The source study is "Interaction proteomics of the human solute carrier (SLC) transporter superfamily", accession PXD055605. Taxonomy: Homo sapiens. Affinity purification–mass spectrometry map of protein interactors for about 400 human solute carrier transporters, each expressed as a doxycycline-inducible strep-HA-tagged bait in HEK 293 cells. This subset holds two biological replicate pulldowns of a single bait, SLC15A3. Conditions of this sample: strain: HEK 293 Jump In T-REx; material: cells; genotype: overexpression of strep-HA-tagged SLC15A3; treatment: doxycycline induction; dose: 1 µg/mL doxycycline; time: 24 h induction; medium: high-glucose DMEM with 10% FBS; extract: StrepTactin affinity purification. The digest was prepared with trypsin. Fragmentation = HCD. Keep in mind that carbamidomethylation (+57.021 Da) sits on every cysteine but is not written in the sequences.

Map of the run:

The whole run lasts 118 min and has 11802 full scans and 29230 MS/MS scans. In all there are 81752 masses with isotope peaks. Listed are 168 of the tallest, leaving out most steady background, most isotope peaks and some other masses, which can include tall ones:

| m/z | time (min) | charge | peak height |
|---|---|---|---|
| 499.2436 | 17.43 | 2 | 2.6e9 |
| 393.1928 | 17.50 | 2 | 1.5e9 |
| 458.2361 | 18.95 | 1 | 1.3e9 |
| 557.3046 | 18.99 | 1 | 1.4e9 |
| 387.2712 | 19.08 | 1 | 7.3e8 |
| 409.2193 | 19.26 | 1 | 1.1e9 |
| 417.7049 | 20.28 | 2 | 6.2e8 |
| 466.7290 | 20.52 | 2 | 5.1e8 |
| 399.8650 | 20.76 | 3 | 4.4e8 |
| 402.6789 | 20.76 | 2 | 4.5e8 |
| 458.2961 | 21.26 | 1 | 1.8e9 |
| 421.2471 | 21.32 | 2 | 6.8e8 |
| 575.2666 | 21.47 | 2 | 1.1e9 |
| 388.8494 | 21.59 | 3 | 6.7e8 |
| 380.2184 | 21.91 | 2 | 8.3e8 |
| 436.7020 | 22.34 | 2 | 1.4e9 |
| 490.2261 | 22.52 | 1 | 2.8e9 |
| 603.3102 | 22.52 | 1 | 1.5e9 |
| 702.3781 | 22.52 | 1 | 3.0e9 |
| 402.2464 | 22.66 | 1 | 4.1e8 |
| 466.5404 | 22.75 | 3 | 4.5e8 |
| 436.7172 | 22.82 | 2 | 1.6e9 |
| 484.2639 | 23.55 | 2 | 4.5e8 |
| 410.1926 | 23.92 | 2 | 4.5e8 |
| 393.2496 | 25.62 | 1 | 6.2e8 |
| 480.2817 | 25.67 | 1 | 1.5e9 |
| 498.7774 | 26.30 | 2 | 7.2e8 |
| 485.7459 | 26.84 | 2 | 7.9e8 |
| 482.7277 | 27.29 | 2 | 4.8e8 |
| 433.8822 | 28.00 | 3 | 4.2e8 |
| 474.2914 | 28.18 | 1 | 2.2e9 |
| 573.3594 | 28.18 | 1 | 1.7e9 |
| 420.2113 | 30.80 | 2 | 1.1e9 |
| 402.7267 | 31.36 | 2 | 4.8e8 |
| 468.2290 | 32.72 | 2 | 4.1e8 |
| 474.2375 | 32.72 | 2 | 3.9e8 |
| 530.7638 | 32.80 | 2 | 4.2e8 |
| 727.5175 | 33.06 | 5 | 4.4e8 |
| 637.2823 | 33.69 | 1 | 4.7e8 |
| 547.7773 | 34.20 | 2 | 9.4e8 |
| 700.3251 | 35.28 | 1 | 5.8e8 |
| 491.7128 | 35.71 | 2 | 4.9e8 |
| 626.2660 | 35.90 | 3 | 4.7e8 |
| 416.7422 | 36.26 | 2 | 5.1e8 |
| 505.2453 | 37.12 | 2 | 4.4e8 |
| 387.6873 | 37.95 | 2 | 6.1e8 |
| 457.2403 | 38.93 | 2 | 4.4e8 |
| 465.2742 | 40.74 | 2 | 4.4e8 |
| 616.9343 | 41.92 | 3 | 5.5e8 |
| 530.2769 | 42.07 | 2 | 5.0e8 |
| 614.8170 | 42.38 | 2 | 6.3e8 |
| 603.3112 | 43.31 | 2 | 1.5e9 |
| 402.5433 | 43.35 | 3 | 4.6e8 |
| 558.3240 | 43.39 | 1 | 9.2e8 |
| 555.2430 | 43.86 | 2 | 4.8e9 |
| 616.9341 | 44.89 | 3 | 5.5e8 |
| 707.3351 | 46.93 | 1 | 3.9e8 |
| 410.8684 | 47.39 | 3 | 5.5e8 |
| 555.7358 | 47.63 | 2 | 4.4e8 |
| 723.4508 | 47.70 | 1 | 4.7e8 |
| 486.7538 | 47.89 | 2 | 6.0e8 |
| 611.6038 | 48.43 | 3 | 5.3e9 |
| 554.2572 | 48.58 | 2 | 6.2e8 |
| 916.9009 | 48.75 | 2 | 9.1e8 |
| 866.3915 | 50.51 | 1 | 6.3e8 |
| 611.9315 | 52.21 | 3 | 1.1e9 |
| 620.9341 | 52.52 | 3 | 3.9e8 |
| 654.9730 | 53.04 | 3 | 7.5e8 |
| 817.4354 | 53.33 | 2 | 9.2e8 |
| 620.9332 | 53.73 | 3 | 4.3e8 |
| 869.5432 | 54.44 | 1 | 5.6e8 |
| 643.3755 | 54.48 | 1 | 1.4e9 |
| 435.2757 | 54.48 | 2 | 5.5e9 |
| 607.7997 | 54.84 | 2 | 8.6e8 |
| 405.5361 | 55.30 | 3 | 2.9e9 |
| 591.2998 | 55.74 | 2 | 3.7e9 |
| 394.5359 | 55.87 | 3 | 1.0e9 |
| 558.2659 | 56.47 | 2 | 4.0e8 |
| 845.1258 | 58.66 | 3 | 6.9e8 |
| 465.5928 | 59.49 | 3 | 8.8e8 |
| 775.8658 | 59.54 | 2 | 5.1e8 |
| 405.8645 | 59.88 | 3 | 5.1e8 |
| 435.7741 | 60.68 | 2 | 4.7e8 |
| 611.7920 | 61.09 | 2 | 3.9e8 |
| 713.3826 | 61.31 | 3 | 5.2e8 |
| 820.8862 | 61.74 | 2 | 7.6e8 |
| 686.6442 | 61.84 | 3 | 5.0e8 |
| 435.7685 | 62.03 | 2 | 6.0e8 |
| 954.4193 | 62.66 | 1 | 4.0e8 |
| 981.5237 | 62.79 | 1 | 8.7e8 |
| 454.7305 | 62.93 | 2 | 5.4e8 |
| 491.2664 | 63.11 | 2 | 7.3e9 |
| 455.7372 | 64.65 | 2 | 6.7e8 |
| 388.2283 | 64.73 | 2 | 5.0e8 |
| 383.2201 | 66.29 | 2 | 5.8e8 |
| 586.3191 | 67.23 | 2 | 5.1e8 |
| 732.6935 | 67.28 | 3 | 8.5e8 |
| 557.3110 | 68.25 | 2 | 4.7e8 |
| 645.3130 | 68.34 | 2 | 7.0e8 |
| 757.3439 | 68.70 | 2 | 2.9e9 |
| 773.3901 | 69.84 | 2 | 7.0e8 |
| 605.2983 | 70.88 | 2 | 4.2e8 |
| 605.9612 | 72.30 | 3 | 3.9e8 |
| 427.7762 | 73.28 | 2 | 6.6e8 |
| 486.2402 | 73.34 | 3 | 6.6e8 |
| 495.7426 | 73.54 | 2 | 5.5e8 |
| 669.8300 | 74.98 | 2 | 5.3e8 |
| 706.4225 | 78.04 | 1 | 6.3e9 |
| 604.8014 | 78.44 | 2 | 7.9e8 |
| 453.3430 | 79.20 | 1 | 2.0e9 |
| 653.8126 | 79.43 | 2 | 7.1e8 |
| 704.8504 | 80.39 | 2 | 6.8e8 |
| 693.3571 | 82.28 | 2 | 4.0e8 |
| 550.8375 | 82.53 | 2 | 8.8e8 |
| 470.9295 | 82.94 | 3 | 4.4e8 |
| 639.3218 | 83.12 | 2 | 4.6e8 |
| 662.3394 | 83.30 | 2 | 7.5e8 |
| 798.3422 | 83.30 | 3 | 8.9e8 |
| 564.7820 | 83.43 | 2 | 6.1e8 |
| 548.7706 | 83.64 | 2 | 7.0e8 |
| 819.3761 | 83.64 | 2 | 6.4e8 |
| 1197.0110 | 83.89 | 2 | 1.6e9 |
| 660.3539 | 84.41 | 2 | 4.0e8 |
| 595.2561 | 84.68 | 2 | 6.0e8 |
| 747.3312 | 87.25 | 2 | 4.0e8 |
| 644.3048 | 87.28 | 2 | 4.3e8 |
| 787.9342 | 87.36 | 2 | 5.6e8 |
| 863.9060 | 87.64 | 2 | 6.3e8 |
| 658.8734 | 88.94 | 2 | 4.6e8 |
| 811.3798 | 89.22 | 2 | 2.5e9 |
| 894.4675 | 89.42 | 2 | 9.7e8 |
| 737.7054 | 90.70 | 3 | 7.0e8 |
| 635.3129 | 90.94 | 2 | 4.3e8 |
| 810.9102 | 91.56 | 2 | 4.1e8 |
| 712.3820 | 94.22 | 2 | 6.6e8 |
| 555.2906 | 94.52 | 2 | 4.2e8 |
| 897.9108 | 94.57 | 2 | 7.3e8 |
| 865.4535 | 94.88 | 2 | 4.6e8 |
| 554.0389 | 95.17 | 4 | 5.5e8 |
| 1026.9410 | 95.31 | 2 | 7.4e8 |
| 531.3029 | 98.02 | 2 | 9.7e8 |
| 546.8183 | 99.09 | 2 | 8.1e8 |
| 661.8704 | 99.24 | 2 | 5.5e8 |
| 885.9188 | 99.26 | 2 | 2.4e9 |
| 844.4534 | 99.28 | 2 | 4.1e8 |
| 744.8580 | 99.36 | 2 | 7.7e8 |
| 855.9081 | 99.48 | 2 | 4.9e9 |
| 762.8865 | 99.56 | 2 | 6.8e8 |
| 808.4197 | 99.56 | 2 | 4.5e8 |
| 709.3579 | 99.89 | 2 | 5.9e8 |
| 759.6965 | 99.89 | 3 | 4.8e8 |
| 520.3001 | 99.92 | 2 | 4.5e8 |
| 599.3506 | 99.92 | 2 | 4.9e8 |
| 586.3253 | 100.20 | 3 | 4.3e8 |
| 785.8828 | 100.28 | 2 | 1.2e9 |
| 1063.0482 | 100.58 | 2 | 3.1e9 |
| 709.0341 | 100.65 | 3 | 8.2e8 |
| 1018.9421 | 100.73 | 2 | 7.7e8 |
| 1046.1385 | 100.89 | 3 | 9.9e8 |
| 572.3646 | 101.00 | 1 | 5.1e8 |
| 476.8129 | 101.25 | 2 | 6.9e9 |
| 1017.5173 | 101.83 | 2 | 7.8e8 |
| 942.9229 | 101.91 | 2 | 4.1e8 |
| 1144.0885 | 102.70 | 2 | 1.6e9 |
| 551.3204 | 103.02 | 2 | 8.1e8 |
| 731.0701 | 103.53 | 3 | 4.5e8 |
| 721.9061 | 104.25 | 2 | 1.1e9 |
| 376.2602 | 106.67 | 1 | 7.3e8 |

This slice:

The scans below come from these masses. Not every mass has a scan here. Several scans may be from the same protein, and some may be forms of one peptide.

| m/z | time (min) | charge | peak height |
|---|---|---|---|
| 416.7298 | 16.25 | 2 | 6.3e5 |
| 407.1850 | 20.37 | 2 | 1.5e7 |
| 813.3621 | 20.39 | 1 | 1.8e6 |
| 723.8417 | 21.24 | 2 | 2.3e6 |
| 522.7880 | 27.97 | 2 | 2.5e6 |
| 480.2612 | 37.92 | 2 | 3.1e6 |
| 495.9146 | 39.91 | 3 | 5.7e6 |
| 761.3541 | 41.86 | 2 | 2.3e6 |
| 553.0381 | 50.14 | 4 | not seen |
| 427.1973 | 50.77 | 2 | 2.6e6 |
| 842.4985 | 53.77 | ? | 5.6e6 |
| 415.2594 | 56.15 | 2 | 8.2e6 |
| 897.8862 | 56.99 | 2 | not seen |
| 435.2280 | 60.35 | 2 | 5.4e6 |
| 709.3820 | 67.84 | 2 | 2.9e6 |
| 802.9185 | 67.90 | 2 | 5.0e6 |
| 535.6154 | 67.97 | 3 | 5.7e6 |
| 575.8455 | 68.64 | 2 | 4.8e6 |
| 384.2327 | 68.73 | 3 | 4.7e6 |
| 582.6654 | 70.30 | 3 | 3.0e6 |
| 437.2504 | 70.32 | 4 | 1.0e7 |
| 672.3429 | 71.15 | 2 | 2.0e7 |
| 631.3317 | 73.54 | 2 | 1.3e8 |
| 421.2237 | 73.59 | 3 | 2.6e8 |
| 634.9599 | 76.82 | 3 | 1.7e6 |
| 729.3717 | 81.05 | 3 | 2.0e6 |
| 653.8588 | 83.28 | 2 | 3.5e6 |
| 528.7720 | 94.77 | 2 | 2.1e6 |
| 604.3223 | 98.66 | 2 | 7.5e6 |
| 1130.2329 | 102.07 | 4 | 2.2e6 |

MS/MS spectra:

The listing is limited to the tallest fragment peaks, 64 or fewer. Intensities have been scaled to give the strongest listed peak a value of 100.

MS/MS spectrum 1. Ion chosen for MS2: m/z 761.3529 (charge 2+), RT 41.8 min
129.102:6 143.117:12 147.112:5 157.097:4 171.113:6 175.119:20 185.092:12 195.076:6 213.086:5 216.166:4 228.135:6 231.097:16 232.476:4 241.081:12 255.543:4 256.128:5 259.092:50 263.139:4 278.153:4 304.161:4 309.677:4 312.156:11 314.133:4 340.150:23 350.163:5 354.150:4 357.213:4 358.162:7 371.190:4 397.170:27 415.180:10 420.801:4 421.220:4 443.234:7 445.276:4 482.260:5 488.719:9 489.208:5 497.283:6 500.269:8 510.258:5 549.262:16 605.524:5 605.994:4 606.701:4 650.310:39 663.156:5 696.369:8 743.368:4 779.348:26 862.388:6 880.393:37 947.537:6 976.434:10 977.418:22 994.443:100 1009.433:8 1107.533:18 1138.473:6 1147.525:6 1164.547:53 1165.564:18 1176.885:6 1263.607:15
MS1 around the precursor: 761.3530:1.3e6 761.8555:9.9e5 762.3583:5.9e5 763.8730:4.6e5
Explained peaks: y1 +R 175.119 | y2 +E 304.161 | y5 +SSA 549.262 | y6 +T 650.310 | y7 +E 779.348 | y8 +T 880.393 | y9 +N 994.443 | y10 +I 1107.533 | y11 +G 1164.547 | y12 +V 1263.607 | b2 +EE 259.092 | b3 +V 358.162 | b4 +G 415.180 | b7 +INT 743.368 | b11 1147.525 | y8-H2O 862.388 | y9-H2O 976.434 | y9-NH3 977.418 | y9-H2O++ 488.719 | y9-NH3++ 489.208 | b2-H2O 241.081 | b3-H2O 340.150 | b4-H2O 397.170 | b5-H2O 510.258 | a2 231.097 | VG-CO internal 129.102 | GI-CO internal 143.117 | VG internal 157.097 | GI internal 171.113 | IN internal 228.135
Plausible peptides:
1. EEVGINTETSSAER, 0.99
From: Bifunctional 3'-5' exonuclease/ATP-dependent helicase WRN (WRN, Q14191)

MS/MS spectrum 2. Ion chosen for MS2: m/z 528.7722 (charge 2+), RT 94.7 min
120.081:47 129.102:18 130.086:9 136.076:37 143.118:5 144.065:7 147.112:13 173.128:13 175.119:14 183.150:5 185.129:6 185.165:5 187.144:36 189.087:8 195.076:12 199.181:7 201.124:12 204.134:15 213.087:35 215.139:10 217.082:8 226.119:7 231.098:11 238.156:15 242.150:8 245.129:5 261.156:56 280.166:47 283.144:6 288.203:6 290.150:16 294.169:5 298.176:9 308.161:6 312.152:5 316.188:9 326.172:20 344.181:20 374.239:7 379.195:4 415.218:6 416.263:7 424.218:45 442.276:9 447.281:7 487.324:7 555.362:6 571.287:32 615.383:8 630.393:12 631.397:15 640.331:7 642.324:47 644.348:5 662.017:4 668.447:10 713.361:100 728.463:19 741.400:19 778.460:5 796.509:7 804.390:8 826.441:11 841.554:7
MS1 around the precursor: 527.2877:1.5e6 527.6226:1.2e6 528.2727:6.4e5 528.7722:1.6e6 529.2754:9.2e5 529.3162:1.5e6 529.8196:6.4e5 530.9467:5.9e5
Explained peaks: y1 +K 147.112 | y2 +G 204.134 | y3 +G 261.156 | y4 +Y 424.218 | y5 +F 571.287 | y6 +A 642.324 | y7 +A 713.361 | y8 +I 826.441 | b2 +(+42.01)-ST 231.098 | b3 +I 344.181 | b4 +A 415.218 | y1-H2O 129.102 | y1-NH3 130.086 | b2-H2O 213.087 | b3-H2O 326.172 | a3 316.188 | IA internal 185.129 | TI-CO internal 187.144 | TI internal 215.139 | AAF internal 290.150 | immonium F 120.081 | immonium Y 136.076
Plausible peptides:
1. (+42.01)-STIAAFYGGK, 0.99
From: Fatty acyl-CoA reductase 2 (FAR2, Q96K12)

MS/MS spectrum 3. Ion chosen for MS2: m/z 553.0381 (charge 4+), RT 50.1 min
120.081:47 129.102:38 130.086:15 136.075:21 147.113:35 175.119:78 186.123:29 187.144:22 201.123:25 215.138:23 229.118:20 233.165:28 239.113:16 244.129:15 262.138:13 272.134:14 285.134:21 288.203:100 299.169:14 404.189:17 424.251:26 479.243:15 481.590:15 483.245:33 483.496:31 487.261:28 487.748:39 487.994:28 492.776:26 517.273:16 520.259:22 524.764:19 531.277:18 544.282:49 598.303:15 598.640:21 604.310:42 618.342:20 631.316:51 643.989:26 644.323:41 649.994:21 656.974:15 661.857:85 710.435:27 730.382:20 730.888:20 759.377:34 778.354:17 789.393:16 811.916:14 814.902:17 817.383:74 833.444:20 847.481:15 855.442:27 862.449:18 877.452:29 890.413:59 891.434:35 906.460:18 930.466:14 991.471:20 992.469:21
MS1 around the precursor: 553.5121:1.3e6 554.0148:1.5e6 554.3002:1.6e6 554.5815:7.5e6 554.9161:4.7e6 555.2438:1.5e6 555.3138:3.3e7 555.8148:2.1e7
Explained peaks: y1 +R 175.119 | y4 +PVC 531.277 | y10++ 618.342 | y11++ +S 661.857 | y12++ +H 730.382 | y12+++ 487.261 | y13++ +Y 811.916 | y14++ +S 855.442 | y15+++ +T 604.310 | y16+++ +H 649.994 | y16++++ 487.748 | a2 233.165 | QAV internal 299.169 | immonium F 120.081 | immonium Y 136.075 | y12++ isotope 730.888
Plausible peptides:
1. LFHTSYHSQAVHIRPVCR picked at isotope +1, 0.99
From: GPI-anchor transamidase component PIGT (PIGT, Q969N2)

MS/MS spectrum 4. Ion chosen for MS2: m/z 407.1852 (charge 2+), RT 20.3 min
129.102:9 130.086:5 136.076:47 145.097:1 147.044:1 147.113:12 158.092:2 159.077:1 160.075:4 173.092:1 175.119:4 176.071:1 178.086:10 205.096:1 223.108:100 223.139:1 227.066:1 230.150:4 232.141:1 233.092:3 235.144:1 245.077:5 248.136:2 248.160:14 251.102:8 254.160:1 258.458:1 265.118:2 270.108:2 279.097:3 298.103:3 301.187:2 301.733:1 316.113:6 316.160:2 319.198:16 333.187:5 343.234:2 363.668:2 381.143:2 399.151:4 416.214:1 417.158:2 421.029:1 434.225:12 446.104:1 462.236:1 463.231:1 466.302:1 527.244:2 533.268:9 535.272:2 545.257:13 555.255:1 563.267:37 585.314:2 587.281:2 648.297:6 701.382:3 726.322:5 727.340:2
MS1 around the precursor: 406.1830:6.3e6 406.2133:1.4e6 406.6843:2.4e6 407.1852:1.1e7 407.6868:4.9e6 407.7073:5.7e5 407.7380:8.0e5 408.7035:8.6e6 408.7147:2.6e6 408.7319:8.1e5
Explained peaks: y1 +K 147.113 | y2 +T 248.160 | y3 +A 319.198 | y4 +D 434.225 | y5 +E 563.267 | y6++ +Y 363.668 | b2 +SY 251.102 | y1-H2O 129.102 | y1-NH3 130.086 | y2-H2O 230.150 | y3-H2O 301.187 | y4-H2O 416.214 | y5-H2O 545.257 | b2-H2O 233.092 | a2 223.108 | AT-CO internal 145.097 | AT internal 173.092 | ED-H2O internal 227.066 | ED internal 245.077 | EDA-H2O internal 298.103 | EDA internal 316.113 | immonium Y 136.076
Plausible peptides:
1. SYEDATK, 0.99
From: Replication protein A 70 kDa DNA-binding subunit (RPA1, P27694)

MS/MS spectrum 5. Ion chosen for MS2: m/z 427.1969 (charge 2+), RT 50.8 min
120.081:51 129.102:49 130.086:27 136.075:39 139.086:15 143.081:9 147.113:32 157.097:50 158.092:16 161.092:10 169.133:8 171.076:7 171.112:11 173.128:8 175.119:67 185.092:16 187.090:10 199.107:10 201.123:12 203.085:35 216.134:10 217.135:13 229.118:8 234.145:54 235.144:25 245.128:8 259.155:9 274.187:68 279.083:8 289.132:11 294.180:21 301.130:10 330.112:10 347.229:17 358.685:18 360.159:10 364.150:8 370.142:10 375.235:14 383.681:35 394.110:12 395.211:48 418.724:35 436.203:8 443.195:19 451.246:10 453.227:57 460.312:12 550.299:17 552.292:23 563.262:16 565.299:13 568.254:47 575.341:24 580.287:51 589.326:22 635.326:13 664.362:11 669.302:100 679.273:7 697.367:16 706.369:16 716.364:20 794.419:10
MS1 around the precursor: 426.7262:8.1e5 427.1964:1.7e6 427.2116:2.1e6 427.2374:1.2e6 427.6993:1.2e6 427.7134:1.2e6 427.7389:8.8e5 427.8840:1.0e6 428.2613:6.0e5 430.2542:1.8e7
Explained peaks: y1 +R 175.119 | y3 +FM 453.227 | y4 +D 568.254 | y5 +T 669.302 | y6++ +P 383.681 | b2 +SP 185.092 | b6 679.273 | y1-NH3 158.092 | y2-NH3 289.132 | y3-NH3 436.203 | a2 157.097 | TDF internal 364.150 | immonium F 120.081
Plausible peptides:
1. SPTDFMR, 0.99
From: Monocyte to macrophage differentiation factor (MMD, Q15546)

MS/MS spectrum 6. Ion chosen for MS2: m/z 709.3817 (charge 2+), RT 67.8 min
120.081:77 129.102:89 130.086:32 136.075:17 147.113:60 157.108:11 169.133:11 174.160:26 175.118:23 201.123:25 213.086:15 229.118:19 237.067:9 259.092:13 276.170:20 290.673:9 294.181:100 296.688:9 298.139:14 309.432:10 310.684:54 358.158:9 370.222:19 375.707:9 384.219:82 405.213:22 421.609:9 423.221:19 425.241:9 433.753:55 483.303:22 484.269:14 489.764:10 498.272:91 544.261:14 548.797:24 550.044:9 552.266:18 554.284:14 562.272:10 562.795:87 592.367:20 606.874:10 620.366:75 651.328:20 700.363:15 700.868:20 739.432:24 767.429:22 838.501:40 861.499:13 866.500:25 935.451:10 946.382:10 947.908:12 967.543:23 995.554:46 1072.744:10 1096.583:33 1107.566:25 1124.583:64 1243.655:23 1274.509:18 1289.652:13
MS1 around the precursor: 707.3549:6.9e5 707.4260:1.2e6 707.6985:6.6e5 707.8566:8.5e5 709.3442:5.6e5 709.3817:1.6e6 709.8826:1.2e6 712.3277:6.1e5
Explained peaks: y1 +K 147.113 | y2 +F 294.181 | y3 +E 423.221 | y4 +E 552.266 | y5 +V 651.328 | y7 +HF 935.451 | b4 483.303 | b5 +H 620.366 | b5++ 310.684 | b6 +F 767.429 | b6++ 384.219 | b7 +V 866.500 | b7++ 433.753 | b8++ +E 498.272 | b9 +E 1124.583 | b9++ 562.795 | y1-H2O 129.102 | y1-NH3 130.086 | y2-H2O 276.170 | y3-H2O 405.213 | y10-H2O 1243.655 | b6-NH3++ 375.707 | b7-NH3++ 425.241 | b8-NH3++ 489.764 | b9-NH3 1107.566 | b9-NH3++ 554.284 | a5 592.367 | a6 739.432 | a7 838.501 | a9 1096.583 | p-NH3++ 700.868 | VE-CO internal 201.123 | VE internal 229.118 | EE internal 259.092 | VEE internal 358.158 | immonium F 120.081
Plausible peptides:
1. RLVNHFVEEFK, 0.99
From: Heat shock 70 kDa protein 1A (HSPA1A, P0DMV8)

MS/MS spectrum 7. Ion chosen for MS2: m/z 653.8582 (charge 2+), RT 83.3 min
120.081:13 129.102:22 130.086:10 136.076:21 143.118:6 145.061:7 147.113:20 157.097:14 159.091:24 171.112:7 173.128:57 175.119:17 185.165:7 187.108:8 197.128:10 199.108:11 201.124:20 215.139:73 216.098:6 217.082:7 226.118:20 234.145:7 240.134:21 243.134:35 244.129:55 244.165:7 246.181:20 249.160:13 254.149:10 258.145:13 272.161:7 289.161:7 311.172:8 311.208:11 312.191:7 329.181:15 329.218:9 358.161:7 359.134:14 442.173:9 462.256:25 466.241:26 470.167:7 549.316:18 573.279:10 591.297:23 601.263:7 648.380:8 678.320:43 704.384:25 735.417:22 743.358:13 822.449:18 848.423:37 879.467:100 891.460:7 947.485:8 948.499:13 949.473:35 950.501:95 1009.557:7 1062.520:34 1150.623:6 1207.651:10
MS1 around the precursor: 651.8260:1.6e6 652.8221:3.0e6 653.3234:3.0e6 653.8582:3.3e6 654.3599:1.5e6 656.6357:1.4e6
Explained peaks: y1 +R 175.119 | y2 +N 289.161 | y4 +FL 549.316 | y5 +V 648.380 | y6 +S 735.417 | y7 +S 822.449 | y8 +G 879.467 | y9 +A 950.501 | y11 +SL 1150.623 | y12 +G 1207.651 | b2 +VG 157.097 | b3 +S 244.129 | b3-H2O 226.118 | a2 129.102 | AGS internal 216.098 | GSL-H2O internal 240.134 | SLA-H2O internal 254.149 | GSL internal 258.145 | SLA internal 272.161 | GSLA internal 329.181 | immonium F 120.081
Plausible peptides:
1. VGSLAGSSVFLNR, 0.99
From: Metal transporter CNNM1 (CNNM1, Q9NRU3)

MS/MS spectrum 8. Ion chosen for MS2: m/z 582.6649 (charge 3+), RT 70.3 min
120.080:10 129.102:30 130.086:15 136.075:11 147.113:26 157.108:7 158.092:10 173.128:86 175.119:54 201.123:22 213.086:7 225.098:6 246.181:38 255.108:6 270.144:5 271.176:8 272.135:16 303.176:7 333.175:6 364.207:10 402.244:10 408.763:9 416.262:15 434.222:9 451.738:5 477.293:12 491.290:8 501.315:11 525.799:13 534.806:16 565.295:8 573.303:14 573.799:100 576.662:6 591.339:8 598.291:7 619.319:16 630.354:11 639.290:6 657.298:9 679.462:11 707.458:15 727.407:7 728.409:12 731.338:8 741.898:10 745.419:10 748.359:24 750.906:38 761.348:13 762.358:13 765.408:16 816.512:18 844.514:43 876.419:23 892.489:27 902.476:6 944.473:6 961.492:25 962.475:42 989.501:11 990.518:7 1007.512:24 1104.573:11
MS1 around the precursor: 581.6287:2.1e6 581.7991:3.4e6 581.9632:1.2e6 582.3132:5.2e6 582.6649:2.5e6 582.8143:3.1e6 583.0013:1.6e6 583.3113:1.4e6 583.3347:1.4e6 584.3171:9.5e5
Explained peaks: y1 +K 147.113 | y2 +V 246.181 | y5 +FGD 565.295 | y7 +SL 765.408 | y8 +H 902.476 | y8++ 451.738 | b7 707.458 | b8 +H 844.514 | b9++ +H 491.290 | b10++ +S 534.806 | b14++ 750.906 | y1-H2O 129.102 | y1-NH3 130.086 | b10-H2O++ 525.799 | b14-H2O++ 741.898 | a7 679.462 | p-H2O+++ 576.662 | immonium F 120.080
Plausible peptides:
1. LGLRPGIHHSLFGDVK, 0.90
From: Melanoma-associated antigen D2 (MAGED2, Q9UNF1)

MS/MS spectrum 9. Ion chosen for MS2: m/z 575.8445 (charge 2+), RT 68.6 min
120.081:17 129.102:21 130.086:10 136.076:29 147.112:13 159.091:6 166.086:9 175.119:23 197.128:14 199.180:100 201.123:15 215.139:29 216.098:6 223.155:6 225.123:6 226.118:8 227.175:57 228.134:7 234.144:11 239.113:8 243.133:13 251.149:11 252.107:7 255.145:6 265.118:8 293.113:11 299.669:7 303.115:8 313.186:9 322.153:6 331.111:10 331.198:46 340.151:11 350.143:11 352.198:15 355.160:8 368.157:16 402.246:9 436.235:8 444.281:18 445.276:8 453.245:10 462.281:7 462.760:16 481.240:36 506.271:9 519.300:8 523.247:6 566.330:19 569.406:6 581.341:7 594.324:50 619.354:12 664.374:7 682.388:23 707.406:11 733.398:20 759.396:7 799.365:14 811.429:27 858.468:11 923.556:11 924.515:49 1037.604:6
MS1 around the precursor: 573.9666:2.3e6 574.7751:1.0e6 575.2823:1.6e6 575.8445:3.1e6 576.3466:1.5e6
Explained peaks: y1 +K 147.112 | y2 +S 234.144 | y3 +P 331.198 | y4 +L 444.281 | y5 +H 581.341 | y6 +T 682.388 | y7 +E 811.429 | y8 +L 924.515 | y8++ 462.760 | y9 +L 1037.604 | y9++ 519.300 | b2 +LL 227.175 | b6 707.406 | y1-H2O 129.102 | y1-NH3 130.086 | y3-H2O 313.186 | y6-H2O 664.374 | a2 199.180 | LE-CO internal 215.139 | HL-CO internal 223.155 | LE-H2O internal 225.123 | TH internal 239.113 | LE internal 243.133 | HL internal 251.149 | ETH-H2O internal 350.143 | THL internal 352.198 | ETH internal 368.157 | LETH internal 481.240
Plausible peptides:
1. LLLETHLPSK, 0.99
From: Nucleolar protein 56 (NOP56, O00567)

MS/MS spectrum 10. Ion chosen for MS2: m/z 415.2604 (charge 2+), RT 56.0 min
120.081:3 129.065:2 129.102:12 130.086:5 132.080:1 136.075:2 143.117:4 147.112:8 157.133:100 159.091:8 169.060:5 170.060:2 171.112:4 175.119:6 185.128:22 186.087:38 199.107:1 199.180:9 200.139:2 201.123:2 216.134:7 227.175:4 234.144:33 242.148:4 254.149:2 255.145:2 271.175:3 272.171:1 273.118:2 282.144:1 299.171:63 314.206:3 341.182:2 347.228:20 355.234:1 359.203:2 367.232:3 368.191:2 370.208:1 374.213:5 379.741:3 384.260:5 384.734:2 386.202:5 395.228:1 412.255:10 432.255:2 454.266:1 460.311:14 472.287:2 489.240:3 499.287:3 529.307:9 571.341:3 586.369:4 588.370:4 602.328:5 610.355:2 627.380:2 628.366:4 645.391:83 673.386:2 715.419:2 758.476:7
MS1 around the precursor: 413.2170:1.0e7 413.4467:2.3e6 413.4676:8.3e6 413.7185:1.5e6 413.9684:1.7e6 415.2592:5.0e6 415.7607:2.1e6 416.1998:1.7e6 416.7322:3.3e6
Explained peaks: y1 +K 147.112 | y2 +S 234.144 | y3 +I 347.228 | y4 +L 460.311 | y5 +Q 588.370 | y6 +G 645.391 | y7 +L 758.476 | y7++ 379.741 | b2 +AL 185.128 | b3 +G 242.148 | b4 +Q 370.208 | y1-H2O 129.102 | y1-NH3 130.086 | y2-H2O 216.134 | y5-NH3 571.341 | y6-H2O 627.380 | y6-NH3 628.366 | a2 157.133 | LG-CO internal 143.117 | LG internal 171.112 | GQ internal 186.087 | LI-CO internal 199.180 | IS internal 201.123 | LI internal 227.175 | LGQ internal 299.171 | LIS internal 314.206 | QLI internal 355.234 | LGQL internal 412.255
Plausible peptides:
1. ALGQLISK, 0.99
From: GPI-anchor transamidase component PIGT (PIGT, Q969N2)

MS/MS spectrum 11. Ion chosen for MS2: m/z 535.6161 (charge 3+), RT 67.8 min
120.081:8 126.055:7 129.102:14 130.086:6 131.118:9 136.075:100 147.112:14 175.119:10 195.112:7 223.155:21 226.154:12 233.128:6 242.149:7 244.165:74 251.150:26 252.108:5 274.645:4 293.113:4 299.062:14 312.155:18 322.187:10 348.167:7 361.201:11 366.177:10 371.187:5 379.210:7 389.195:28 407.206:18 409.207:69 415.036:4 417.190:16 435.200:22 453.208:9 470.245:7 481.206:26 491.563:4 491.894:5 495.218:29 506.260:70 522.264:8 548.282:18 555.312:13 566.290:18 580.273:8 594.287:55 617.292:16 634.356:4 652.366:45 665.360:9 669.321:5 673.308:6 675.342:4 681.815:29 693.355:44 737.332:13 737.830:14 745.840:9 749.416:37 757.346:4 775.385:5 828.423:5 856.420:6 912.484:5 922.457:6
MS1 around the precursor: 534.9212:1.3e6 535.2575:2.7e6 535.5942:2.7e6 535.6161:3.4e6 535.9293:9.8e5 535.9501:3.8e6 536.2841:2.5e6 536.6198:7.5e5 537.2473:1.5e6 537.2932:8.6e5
Explained peaks: y1 +K 147.112 | y2 +P 244.165 | y5 +PVD 555.312 | y6 +P 652.366 | y7 +P 749.416 | y8 +Y 912.484 | b2 +HI 251.150 | b3 +D 366.177 | b4 +E 495.218 | b5 +V 594.287 | b6 +V 693.355 | b7 +Y 856.420 | y1-H2O 129.102 | y1-NH3 130.086 | y2-H2O 226.154 | y6-H2O 634.356 | b3-H2O 348.167 | b6-H2O 675.342 | a2 223.155 | a5 566.290 | a6 665.360 | a7 828.423 | PP internal 195.112 | PVD internal 312.155 | PPVD internal 409.207 | PPPVD internal 506.260 | immonium Y 136.075
Plausible peptides:
1. HIDEVVYPPPVDPK, 0.99
From: Fatty acyl-CoA reductase 1 (FAR1, Q8WVX9)

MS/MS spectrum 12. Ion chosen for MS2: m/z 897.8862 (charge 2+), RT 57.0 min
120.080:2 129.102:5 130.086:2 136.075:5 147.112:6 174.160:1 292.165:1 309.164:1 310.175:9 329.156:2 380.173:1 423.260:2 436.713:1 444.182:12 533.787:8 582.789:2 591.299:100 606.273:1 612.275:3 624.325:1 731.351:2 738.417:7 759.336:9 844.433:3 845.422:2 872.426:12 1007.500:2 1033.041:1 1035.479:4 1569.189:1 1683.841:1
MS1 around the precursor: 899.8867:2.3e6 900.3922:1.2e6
Explained peaks: no ion series assigned
Plausible peptides: none found

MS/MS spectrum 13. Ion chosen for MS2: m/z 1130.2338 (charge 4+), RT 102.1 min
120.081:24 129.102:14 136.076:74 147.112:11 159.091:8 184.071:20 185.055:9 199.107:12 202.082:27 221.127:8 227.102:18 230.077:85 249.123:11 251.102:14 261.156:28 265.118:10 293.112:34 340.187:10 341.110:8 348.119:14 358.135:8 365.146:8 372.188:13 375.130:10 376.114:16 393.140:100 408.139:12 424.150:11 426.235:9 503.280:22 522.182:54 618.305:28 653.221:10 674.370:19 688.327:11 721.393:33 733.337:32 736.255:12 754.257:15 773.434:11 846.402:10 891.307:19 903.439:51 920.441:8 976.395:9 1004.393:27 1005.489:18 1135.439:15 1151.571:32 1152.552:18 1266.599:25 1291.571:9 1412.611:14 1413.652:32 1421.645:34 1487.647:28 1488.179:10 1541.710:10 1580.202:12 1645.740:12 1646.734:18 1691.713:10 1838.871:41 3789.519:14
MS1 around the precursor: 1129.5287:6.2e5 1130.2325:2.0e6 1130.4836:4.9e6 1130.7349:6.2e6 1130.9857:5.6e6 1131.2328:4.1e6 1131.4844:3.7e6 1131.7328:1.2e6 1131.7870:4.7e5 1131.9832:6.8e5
Explained peaks: y1 +K 147.112 | y2 +N 261.156 | y4 +LE 503.280 | y5 +D 618.305 | y6 +D 733.337 | y8 +GI 903.439 | y12 1413.652 | y13 +Q 1541.710 | y16 +PTV 1838.871 | y24++ 1421.645 | y27++ +SVM 1580.202 | b2 +ND 230.077 | b3 +Y 393.140 | b4 +E 522.182 | b5 +M 653.221 | y1-H2O 129.102 | y3-H2O 372.188 | b3-H2O 375.130 | b3-NH3 376.114 | b6-H2O 736.255 | a2 202.082 | a3 365.146 | PT internal 199.107 | TF-CO internal 221.127 | TF internal 249.123 | YE-CO internal 265.118 | YE internal 293.112 | NNE internal 358.135 | DYE internal 408.139 | YEM internal 424.150 | PTVQ internal 426.235 | PTVQFD internal 688.327 | immonium F 120.081 | immonium Y 136.076
Plausible peptides:
1. NDYEMTFNNETSVMPCEDDHHLPTVQFDFTGIDDLENK, 0.90
From: Replication protein A 70 kDa DNA-binding subunit (RPA1, P27694)

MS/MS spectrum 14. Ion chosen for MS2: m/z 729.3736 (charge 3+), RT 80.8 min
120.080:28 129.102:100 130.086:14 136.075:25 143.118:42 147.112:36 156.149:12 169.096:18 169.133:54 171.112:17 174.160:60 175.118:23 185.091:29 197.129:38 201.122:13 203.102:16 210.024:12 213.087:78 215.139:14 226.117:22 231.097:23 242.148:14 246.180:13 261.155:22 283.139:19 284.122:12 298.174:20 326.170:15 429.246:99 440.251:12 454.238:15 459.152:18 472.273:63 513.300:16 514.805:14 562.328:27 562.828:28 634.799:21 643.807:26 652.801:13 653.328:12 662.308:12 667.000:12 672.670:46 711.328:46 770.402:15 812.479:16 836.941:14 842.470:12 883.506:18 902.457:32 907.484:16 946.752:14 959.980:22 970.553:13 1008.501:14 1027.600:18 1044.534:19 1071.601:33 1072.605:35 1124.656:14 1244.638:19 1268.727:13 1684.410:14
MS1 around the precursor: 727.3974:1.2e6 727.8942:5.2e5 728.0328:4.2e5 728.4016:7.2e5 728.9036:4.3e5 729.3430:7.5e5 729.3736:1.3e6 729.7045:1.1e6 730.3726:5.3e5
Explained peaks: y1 +K 147.112 | y2 +N 261.155 | y4 +PA 429.246 | y8 770.402 | y9 +H 907.484 | y9++ 454.238 | y10 +H 1044.534 | y16++ 836.941 | y17++ +M 902.457 | y18++ +D 959.980 | y19++ +P 1008.501 | y19+++ 672.670 | b2 +GL 171.112 | y1-H2O 129.102 | y1-NH3 130.086 | a2 143.118 | PAN internal 283.139 | LPD internal 326.170 | PDMD internal 459.152
Plausible peptides:
1. GLPDMDSSILIHHNGGIPANK, 0.99
From: Macoilin (MACO1, Q8N5G2)

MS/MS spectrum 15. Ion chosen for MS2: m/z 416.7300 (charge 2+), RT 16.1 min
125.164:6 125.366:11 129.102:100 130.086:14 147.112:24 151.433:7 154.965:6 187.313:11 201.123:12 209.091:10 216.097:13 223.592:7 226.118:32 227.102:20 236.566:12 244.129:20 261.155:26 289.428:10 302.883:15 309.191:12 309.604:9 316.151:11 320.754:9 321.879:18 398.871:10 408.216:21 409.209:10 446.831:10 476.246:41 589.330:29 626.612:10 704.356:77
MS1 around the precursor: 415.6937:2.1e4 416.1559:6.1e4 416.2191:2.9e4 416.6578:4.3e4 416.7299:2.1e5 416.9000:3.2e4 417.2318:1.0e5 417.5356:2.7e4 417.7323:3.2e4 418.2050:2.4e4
Explained peaks: y1 +K 147.112 | y2 +N 261.155 | y4 +SQ 476.246 | y5 +I 589.330 | y6 +D 704.356 | b2 +KD 244.129 | y1-H2O 129.102 | y1-NH3 130.086 | b2-H2O 226.118 | b2-NH3 227.102 | p-NH3++ 408.216 | IS internal 201.123 | SQ internal 216.097 | DIS internal 316.151
Plausible peptides:
1. KDISQNK, 0.99
From: Heat shock 70 kDa protein 1A (HSPA1A, P0DMV8) (or a close relative)

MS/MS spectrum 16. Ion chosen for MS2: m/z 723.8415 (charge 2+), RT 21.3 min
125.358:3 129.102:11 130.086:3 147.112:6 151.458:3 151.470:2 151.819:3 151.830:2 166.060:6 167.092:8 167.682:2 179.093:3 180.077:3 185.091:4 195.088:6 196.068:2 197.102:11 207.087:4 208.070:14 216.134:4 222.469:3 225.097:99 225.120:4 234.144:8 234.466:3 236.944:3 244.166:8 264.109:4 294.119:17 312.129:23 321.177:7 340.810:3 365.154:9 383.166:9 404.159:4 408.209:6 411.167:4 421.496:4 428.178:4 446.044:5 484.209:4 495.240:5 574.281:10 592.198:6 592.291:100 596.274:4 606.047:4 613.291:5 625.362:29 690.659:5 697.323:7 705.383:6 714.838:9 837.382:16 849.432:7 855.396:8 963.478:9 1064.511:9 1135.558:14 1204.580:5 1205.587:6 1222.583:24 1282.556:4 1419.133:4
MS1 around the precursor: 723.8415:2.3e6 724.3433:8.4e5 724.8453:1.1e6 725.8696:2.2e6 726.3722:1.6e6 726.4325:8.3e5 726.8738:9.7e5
Explained peaks: y1 +K 147.112 | y2 +S 234.144 | y3 +S 321.177 | y4 +S 408.209 | y5 +S 495.240 | y6 +P 592.291 | y7 +I 705.383 | y9 +GS 849.432 | y10 +N 963.478 | y11 +T 1064.511 | y12 +A 1135.558 | y13 +S 1222.583 | b2 +SH 225.097 | b3 +S 312.129 | b4 +A 383.166 | b5 +T 484.209 | b9 855.396 | y1-H2O 129.102 | y1-NH3 130.086 | y2-H2O 216.134 | y6-H2O 574.281 | y13-H2O 1204.580 | b2-H2O 207.087 | b3-H2O 294.119 | b4-H2O 365.154 | b9-H2O 837.382 | b14-H2O 1282.556 | a2 197.102 | p-H2O++ 714.838 | PS internal 185.091 | y13-H2O isotope 1205.587
Plausible peptides:
1. SHSATNGSIPSSSSK, 0.99
From: Macoilin (MACO1, Q8N5G2)

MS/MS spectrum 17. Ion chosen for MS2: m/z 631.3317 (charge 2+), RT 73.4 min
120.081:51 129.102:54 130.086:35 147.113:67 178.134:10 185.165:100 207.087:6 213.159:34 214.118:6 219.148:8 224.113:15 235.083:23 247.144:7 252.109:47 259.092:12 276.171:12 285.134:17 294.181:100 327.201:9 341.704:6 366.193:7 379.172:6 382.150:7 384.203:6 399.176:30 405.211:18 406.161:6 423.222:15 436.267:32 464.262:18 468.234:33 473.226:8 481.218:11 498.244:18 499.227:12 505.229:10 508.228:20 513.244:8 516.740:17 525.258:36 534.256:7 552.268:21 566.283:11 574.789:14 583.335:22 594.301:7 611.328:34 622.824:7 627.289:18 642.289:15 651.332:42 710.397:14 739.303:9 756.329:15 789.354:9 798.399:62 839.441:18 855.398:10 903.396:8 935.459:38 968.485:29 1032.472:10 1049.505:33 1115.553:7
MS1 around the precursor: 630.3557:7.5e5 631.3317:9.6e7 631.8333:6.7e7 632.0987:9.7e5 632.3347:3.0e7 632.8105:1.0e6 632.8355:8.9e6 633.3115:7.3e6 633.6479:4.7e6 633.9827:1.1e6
Compared with scan 6, the neutral mass is about 156.10 Da lighter. Recurring here: that scan's y1, y2, y3, y4, y5 and y7. Moved by the same mass: that scan's b4 to 327.201 (b3 here), b5 to 464.262 (b4 here), b6 to 611.328 (b5 here), b7 to 710.397 (b6 here), b9 to 968.485 (b8 here).
Explained peaks: y1 +K 147.113 | y2 +F 294.181 | y3 +E 423.222 | y4 +E 552.268 | y5 +V 651.332 | y6 +F 798.399 | y7 +H 935.459 | y7++ 468.234 | y8 +N 1049.505 | y8++ 525.258 | y9++ +V 574.789 | b2 +LV 213.159 | b3 +N 327.201 | b4 +H 464.262 | b5 +F 611.328 | b6 +V 710.397 | b7 +E 839.441 | b8 +E 968.485 | b9 +F 1115.553 | y1-H2O 129.102 | y1-NH3 130.086 | y2-H2O 276.171 | y3-H2O 405.211 | y4-H2O 534.256 | y8-NH3 1032.472 | y8-NH3++ 516.740 | y9-NH3++ 566.283 | b5-NH3 594.301 | a2 185.165 | a4 436.267 | a5 583.335 | p-NH3++ 622.824 | VN internal 214.118 | FV-CO internal 219.148 | NH-CO internal 224.113 | FV internal 247.144 | NH internal 252.109 | EE internal 259.092 | HF internal 285.134 | HFV internal 384.203 | NHF internal 399.176 | EEF internal 406.161 | VNHF internal 498.244 | FVEE internal 505.229 | HFVE internal 513.244 | immonium F 120.081
Plausible peptides:
1. LVNHFVEEFK, 0.99
From: Heat shock 70 kDa protein 1A (HSPA1A, P0DMV8)

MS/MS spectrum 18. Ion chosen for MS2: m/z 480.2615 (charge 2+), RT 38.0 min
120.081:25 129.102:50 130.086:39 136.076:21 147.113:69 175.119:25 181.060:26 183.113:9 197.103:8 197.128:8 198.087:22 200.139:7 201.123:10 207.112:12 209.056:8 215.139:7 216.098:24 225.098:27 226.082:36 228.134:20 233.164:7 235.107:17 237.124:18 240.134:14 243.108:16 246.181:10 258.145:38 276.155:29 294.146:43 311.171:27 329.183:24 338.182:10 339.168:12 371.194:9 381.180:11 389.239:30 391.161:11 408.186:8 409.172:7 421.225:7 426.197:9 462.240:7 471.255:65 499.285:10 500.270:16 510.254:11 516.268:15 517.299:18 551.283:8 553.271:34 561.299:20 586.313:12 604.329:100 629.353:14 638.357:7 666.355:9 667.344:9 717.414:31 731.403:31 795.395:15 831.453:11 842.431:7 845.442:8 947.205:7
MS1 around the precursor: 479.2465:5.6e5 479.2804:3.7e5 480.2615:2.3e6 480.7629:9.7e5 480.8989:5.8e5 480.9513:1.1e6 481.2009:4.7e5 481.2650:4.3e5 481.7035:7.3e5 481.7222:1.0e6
Explained peaks: y1 +K 147.113 | y2 +E 276.155 | y3 +L 389.239 | y4 +Q 517.299 | y5 +S 604.329 | y6 +I 717.414 | y7 +N 831.453 | b2 +QN 243.108 | y1-H2O 129.102 | y1-NH3 130.086 | y2-H2O 258.145 | y4-H2O 499.285 | y4-NH3 500.270 | y5-H2O 586.313 | b2-H2O 225.098 | b2-NH3 226.082 | b3-H2O 338.182 | b3-NH3 339.168 | b4-NH3 426.197 | b5-H2O 553.271 | b6-H2O 666.355 | b6-NH3 667.344 | b7-H2O 795.395 | p-H2O++ 471.255 | IS-H2O internal 183.113 | SQ-H2O internal 198.087 | NI-CO internal 200.139 | IS internal 201.123 | SQ internal 216.098 | NI internal 228.134 | ISQ-H2O internal 311.171 | ISQ internal 329.183 | QLE internal 371.194
Plausible peptides:
1. QNISQLEK, 0.99
From: Macoilin (MACO1, Q8N5G2)

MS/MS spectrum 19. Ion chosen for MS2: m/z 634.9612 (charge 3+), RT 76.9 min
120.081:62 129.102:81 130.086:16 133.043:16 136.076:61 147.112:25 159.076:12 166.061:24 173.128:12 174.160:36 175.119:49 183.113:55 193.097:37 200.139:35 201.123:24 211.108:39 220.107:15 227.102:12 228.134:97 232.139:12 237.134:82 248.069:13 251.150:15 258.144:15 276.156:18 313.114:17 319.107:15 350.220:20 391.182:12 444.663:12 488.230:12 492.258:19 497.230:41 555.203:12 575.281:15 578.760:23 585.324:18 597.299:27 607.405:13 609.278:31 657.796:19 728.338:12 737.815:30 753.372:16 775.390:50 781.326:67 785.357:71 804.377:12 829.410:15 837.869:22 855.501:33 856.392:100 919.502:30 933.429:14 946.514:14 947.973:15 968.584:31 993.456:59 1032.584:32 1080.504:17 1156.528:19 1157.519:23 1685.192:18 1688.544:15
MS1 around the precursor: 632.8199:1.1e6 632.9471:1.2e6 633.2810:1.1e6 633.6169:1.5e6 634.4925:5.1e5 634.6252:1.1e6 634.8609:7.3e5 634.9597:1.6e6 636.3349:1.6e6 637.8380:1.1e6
Explained peaks: y1 +R 175.119 | y5 597.299 | y6 +M 728.338 | y7 +G 785.357 | y8 +A 856.392 | y9 +H 993.456 | y9++ 497.230 | y10 +Y 1156.528 | y10++ 578.760 | y12++ +GT 657.796 | y13++ +C 737.815 | y14++ +S 781.326 | y15++ +L 837.869 | b2 +LN 228.134 | y4-H2O 492.258 | y9-H2O++ 488.230 | b2-NH3 211.108 | a2 200.139 | GT internal 159.076 | LS-CO internal 173.128 | LS-H2O internal 183.113 | LS internal 201.123 | SC internal 248.069 | CGT internal 319.107 | immonium F 120.081 | immonium C(cam) 133.043 | immonium Y 136.076
Plausible peptides:
1. LNLSCGTYHAGMSFSTR picked at isotope +1, 0.99
From: Bifunctional 3'-5' exonuclease/ATP-dependent helicase WRN (WRN, Q14191)

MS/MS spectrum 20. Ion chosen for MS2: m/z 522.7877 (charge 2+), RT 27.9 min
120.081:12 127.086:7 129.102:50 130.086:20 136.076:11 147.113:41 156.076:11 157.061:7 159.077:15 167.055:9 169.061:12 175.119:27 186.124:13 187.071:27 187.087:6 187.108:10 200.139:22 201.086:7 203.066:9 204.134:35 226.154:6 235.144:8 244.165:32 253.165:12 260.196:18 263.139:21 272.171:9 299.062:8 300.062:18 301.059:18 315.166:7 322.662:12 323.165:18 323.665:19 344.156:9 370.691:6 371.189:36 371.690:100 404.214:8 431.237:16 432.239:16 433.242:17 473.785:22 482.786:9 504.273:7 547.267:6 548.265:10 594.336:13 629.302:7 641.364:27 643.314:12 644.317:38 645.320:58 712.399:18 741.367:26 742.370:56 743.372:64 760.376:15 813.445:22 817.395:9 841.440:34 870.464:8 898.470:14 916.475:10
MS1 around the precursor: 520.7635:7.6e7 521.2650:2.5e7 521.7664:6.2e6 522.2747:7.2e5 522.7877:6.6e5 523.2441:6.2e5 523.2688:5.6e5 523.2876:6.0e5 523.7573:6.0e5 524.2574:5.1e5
Explained peaks: y1 +K 147.113 | y2 +G 204.134 | y4 +AE 404.214 | b5 641.364 | b6 +A 712.399 | b7 +E 841.440 | b8 +G 898.470 | y1-H2O 129.102 | y1-NH3 130.086 | y2-H2O 186.124 | y2-NH3 187.108 | y3-H2O 315.166 | b2-NH3 253.165 | a7 813.445 | a8 870.464
Plausible peptides:
1. IRELEAEGK, 0.95
From: Macoilin (MACO1, Q8N5G2)

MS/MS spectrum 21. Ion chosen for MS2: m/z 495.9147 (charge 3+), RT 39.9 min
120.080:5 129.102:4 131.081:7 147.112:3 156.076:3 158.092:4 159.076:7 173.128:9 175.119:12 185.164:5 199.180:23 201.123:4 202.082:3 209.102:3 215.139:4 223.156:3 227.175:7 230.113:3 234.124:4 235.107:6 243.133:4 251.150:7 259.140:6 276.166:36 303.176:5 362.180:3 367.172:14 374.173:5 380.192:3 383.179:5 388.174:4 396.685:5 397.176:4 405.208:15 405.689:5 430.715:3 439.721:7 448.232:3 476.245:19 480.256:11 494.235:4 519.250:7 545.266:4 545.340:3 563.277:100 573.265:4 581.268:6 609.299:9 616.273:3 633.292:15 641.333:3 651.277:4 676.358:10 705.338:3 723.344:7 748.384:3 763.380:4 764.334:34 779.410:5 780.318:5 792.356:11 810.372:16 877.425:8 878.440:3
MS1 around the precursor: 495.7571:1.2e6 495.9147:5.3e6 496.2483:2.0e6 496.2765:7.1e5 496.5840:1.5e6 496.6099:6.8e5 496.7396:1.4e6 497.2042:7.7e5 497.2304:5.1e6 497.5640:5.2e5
Explained peaks: y1 +R 175.119 | y2 +T 276.166 | y3 +E 405.208 | y4 +A 476.245 | y5 +S 563.277 | y6 +L 676.358 | y8 +NS 877.425 | b2 +TQ 230.113 | b3 +H 367.172 | b4 +L 480.256 | b5 +E 609.299 | b6 +N 723.344 | b7 +S 810.372 | b7++ 405.689 | y1-NH3 158.092 | y2-NH3 259.140 | y5-H2O 545.266 | b6-H2O 705.338 | b7-H2O 792.356 | b7-H2O++ 396.685 | b7-NH3++ 397.176 | SA-CO internal 131.081 | SA internal 159.076 | SL-CO internal 173.128 | SL internal 201.123 | NS internal 202.082 | LE-CO internal 215.139 | HL-CO internal 223.156 | LE internal 243.133 | HL internal 251.150 | HLE-H2O internal 362.180 | HLE internal 380.192 | HLEN internal 494.235
Plausible peptides:
1. TQHLENSLSAETR, 0.99
From: Macoilin (MACO1, Q8N5G2)

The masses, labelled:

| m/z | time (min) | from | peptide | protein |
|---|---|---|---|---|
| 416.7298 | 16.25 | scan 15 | KDISQNK | HSPA1A (or a close relative) |
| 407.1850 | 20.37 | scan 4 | SYEDATK | RPA1 |
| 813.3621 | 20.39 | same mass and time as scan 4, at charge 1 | SYEDATK | RPA1 |
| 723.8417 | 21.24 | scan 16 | SHSATNGSIPSSSSK | MACO1 |
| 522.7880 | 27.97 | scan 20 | IRELEAEGK | MACO1 |
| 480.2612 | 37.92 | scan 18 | QNISQLEK | MACO1 |
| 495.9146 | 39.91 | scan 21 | TQHLENSLSAETR | MACO1 |
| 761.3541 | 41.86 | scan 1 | EEVGINTETSSAER | WRN |
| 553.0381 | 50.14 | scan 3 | LFHTSYHSQAVHIRPVCR picked at isotope +1 | PIGT |
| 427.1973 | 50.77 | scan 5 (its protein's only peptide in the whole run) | SPTDFMR | MMD (rests on one peptide) |
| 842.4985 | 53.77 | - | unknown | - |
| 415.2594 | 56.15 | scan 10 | ALGQLISK | PIGT |
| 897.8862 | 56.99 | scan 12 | unknown | - |
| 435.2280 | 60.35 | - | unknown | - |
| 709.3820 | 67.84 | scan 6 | RLVNHFVEEFK | HSPA1A |
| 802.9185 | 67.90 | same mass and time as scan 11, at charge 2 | HIDEVVYPPPVDPK | FAR1 |
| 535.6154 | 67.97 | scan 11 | HIDEVVYPPPVDPK | FAR1 |
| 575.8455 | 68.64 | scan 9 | LLLETHLPSK | NOP56 |
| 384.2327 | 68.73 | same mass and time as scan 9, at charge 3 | LLLETHLPSK | NOP56 |
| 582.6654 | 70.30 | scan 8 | LGLRPGIHHSLFGDVK | MAGED2 |
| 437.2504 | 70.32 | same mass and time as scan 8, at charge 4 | LGLRPGIHHSLFGDVK | MAGED2 |
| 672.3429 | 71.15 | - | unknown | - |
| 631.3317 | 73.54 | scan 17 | LVNHFVEEFK | HSPA1A |
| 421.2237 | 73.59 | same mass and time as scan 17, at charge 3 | LVNHFVEEFK | HSPA1A |
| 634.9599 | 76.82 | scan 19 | LNLSCGTYHAGMSFSTR picked at isotope +1 | WRN |
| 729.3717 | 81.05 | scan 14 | GLPDMDSSILIHHNGGIPANK | MACO1 |
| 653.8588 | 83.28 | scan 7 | VGSLAGSSVFLNR | CNNM1 |
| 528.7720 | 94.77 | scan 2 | (+42.01)-STIAAFYGGK | FAR2 |
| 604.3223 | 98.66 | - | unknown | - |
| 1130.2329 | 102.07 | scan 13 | NDYEMTFNNETSVMPCEDDHHLPTVQFDFTGIDDLENK | RPA1 |

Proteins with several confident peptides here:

- Scans 1 and 19: 2 peptides of Bifunctional 3'-5' exonuclease/ATP-dependent helicase WRN (WRN, Q14191). These scans cover residues 787-803 and 1390-1403 of its 1432 residues.
- Scans 3 and 10: 2 peptides of GPI-anchor transamidase component PIGT (PIGT, Q969N2). These scans cover residues 72-79 and 210-227 of its 578 residues.
- Scans 4 and 13: 2 peptides of Replication protein A 70 kDa DNA-binding subunit (RPA1, P27694). These scans cover residues 274-311 and 325-331 of its 616 residues.
- Scans 6, 15 and 17: 3 peptides of Heat shock 70 kDa protein 1A (HSPA1A, P0DMV8). These scans cover residues 236-246 and 251-257 of its 641 residues. 1 of the peptides could also come from a close relative.
- Scans 14, 16, 18, 20 and 21: 5 peptides of Macoilin (MACO1, Q8N5G2). These scans cover residues 221-241, 335-349, 451-458, 510-518 and 565-577 of its 664 residues.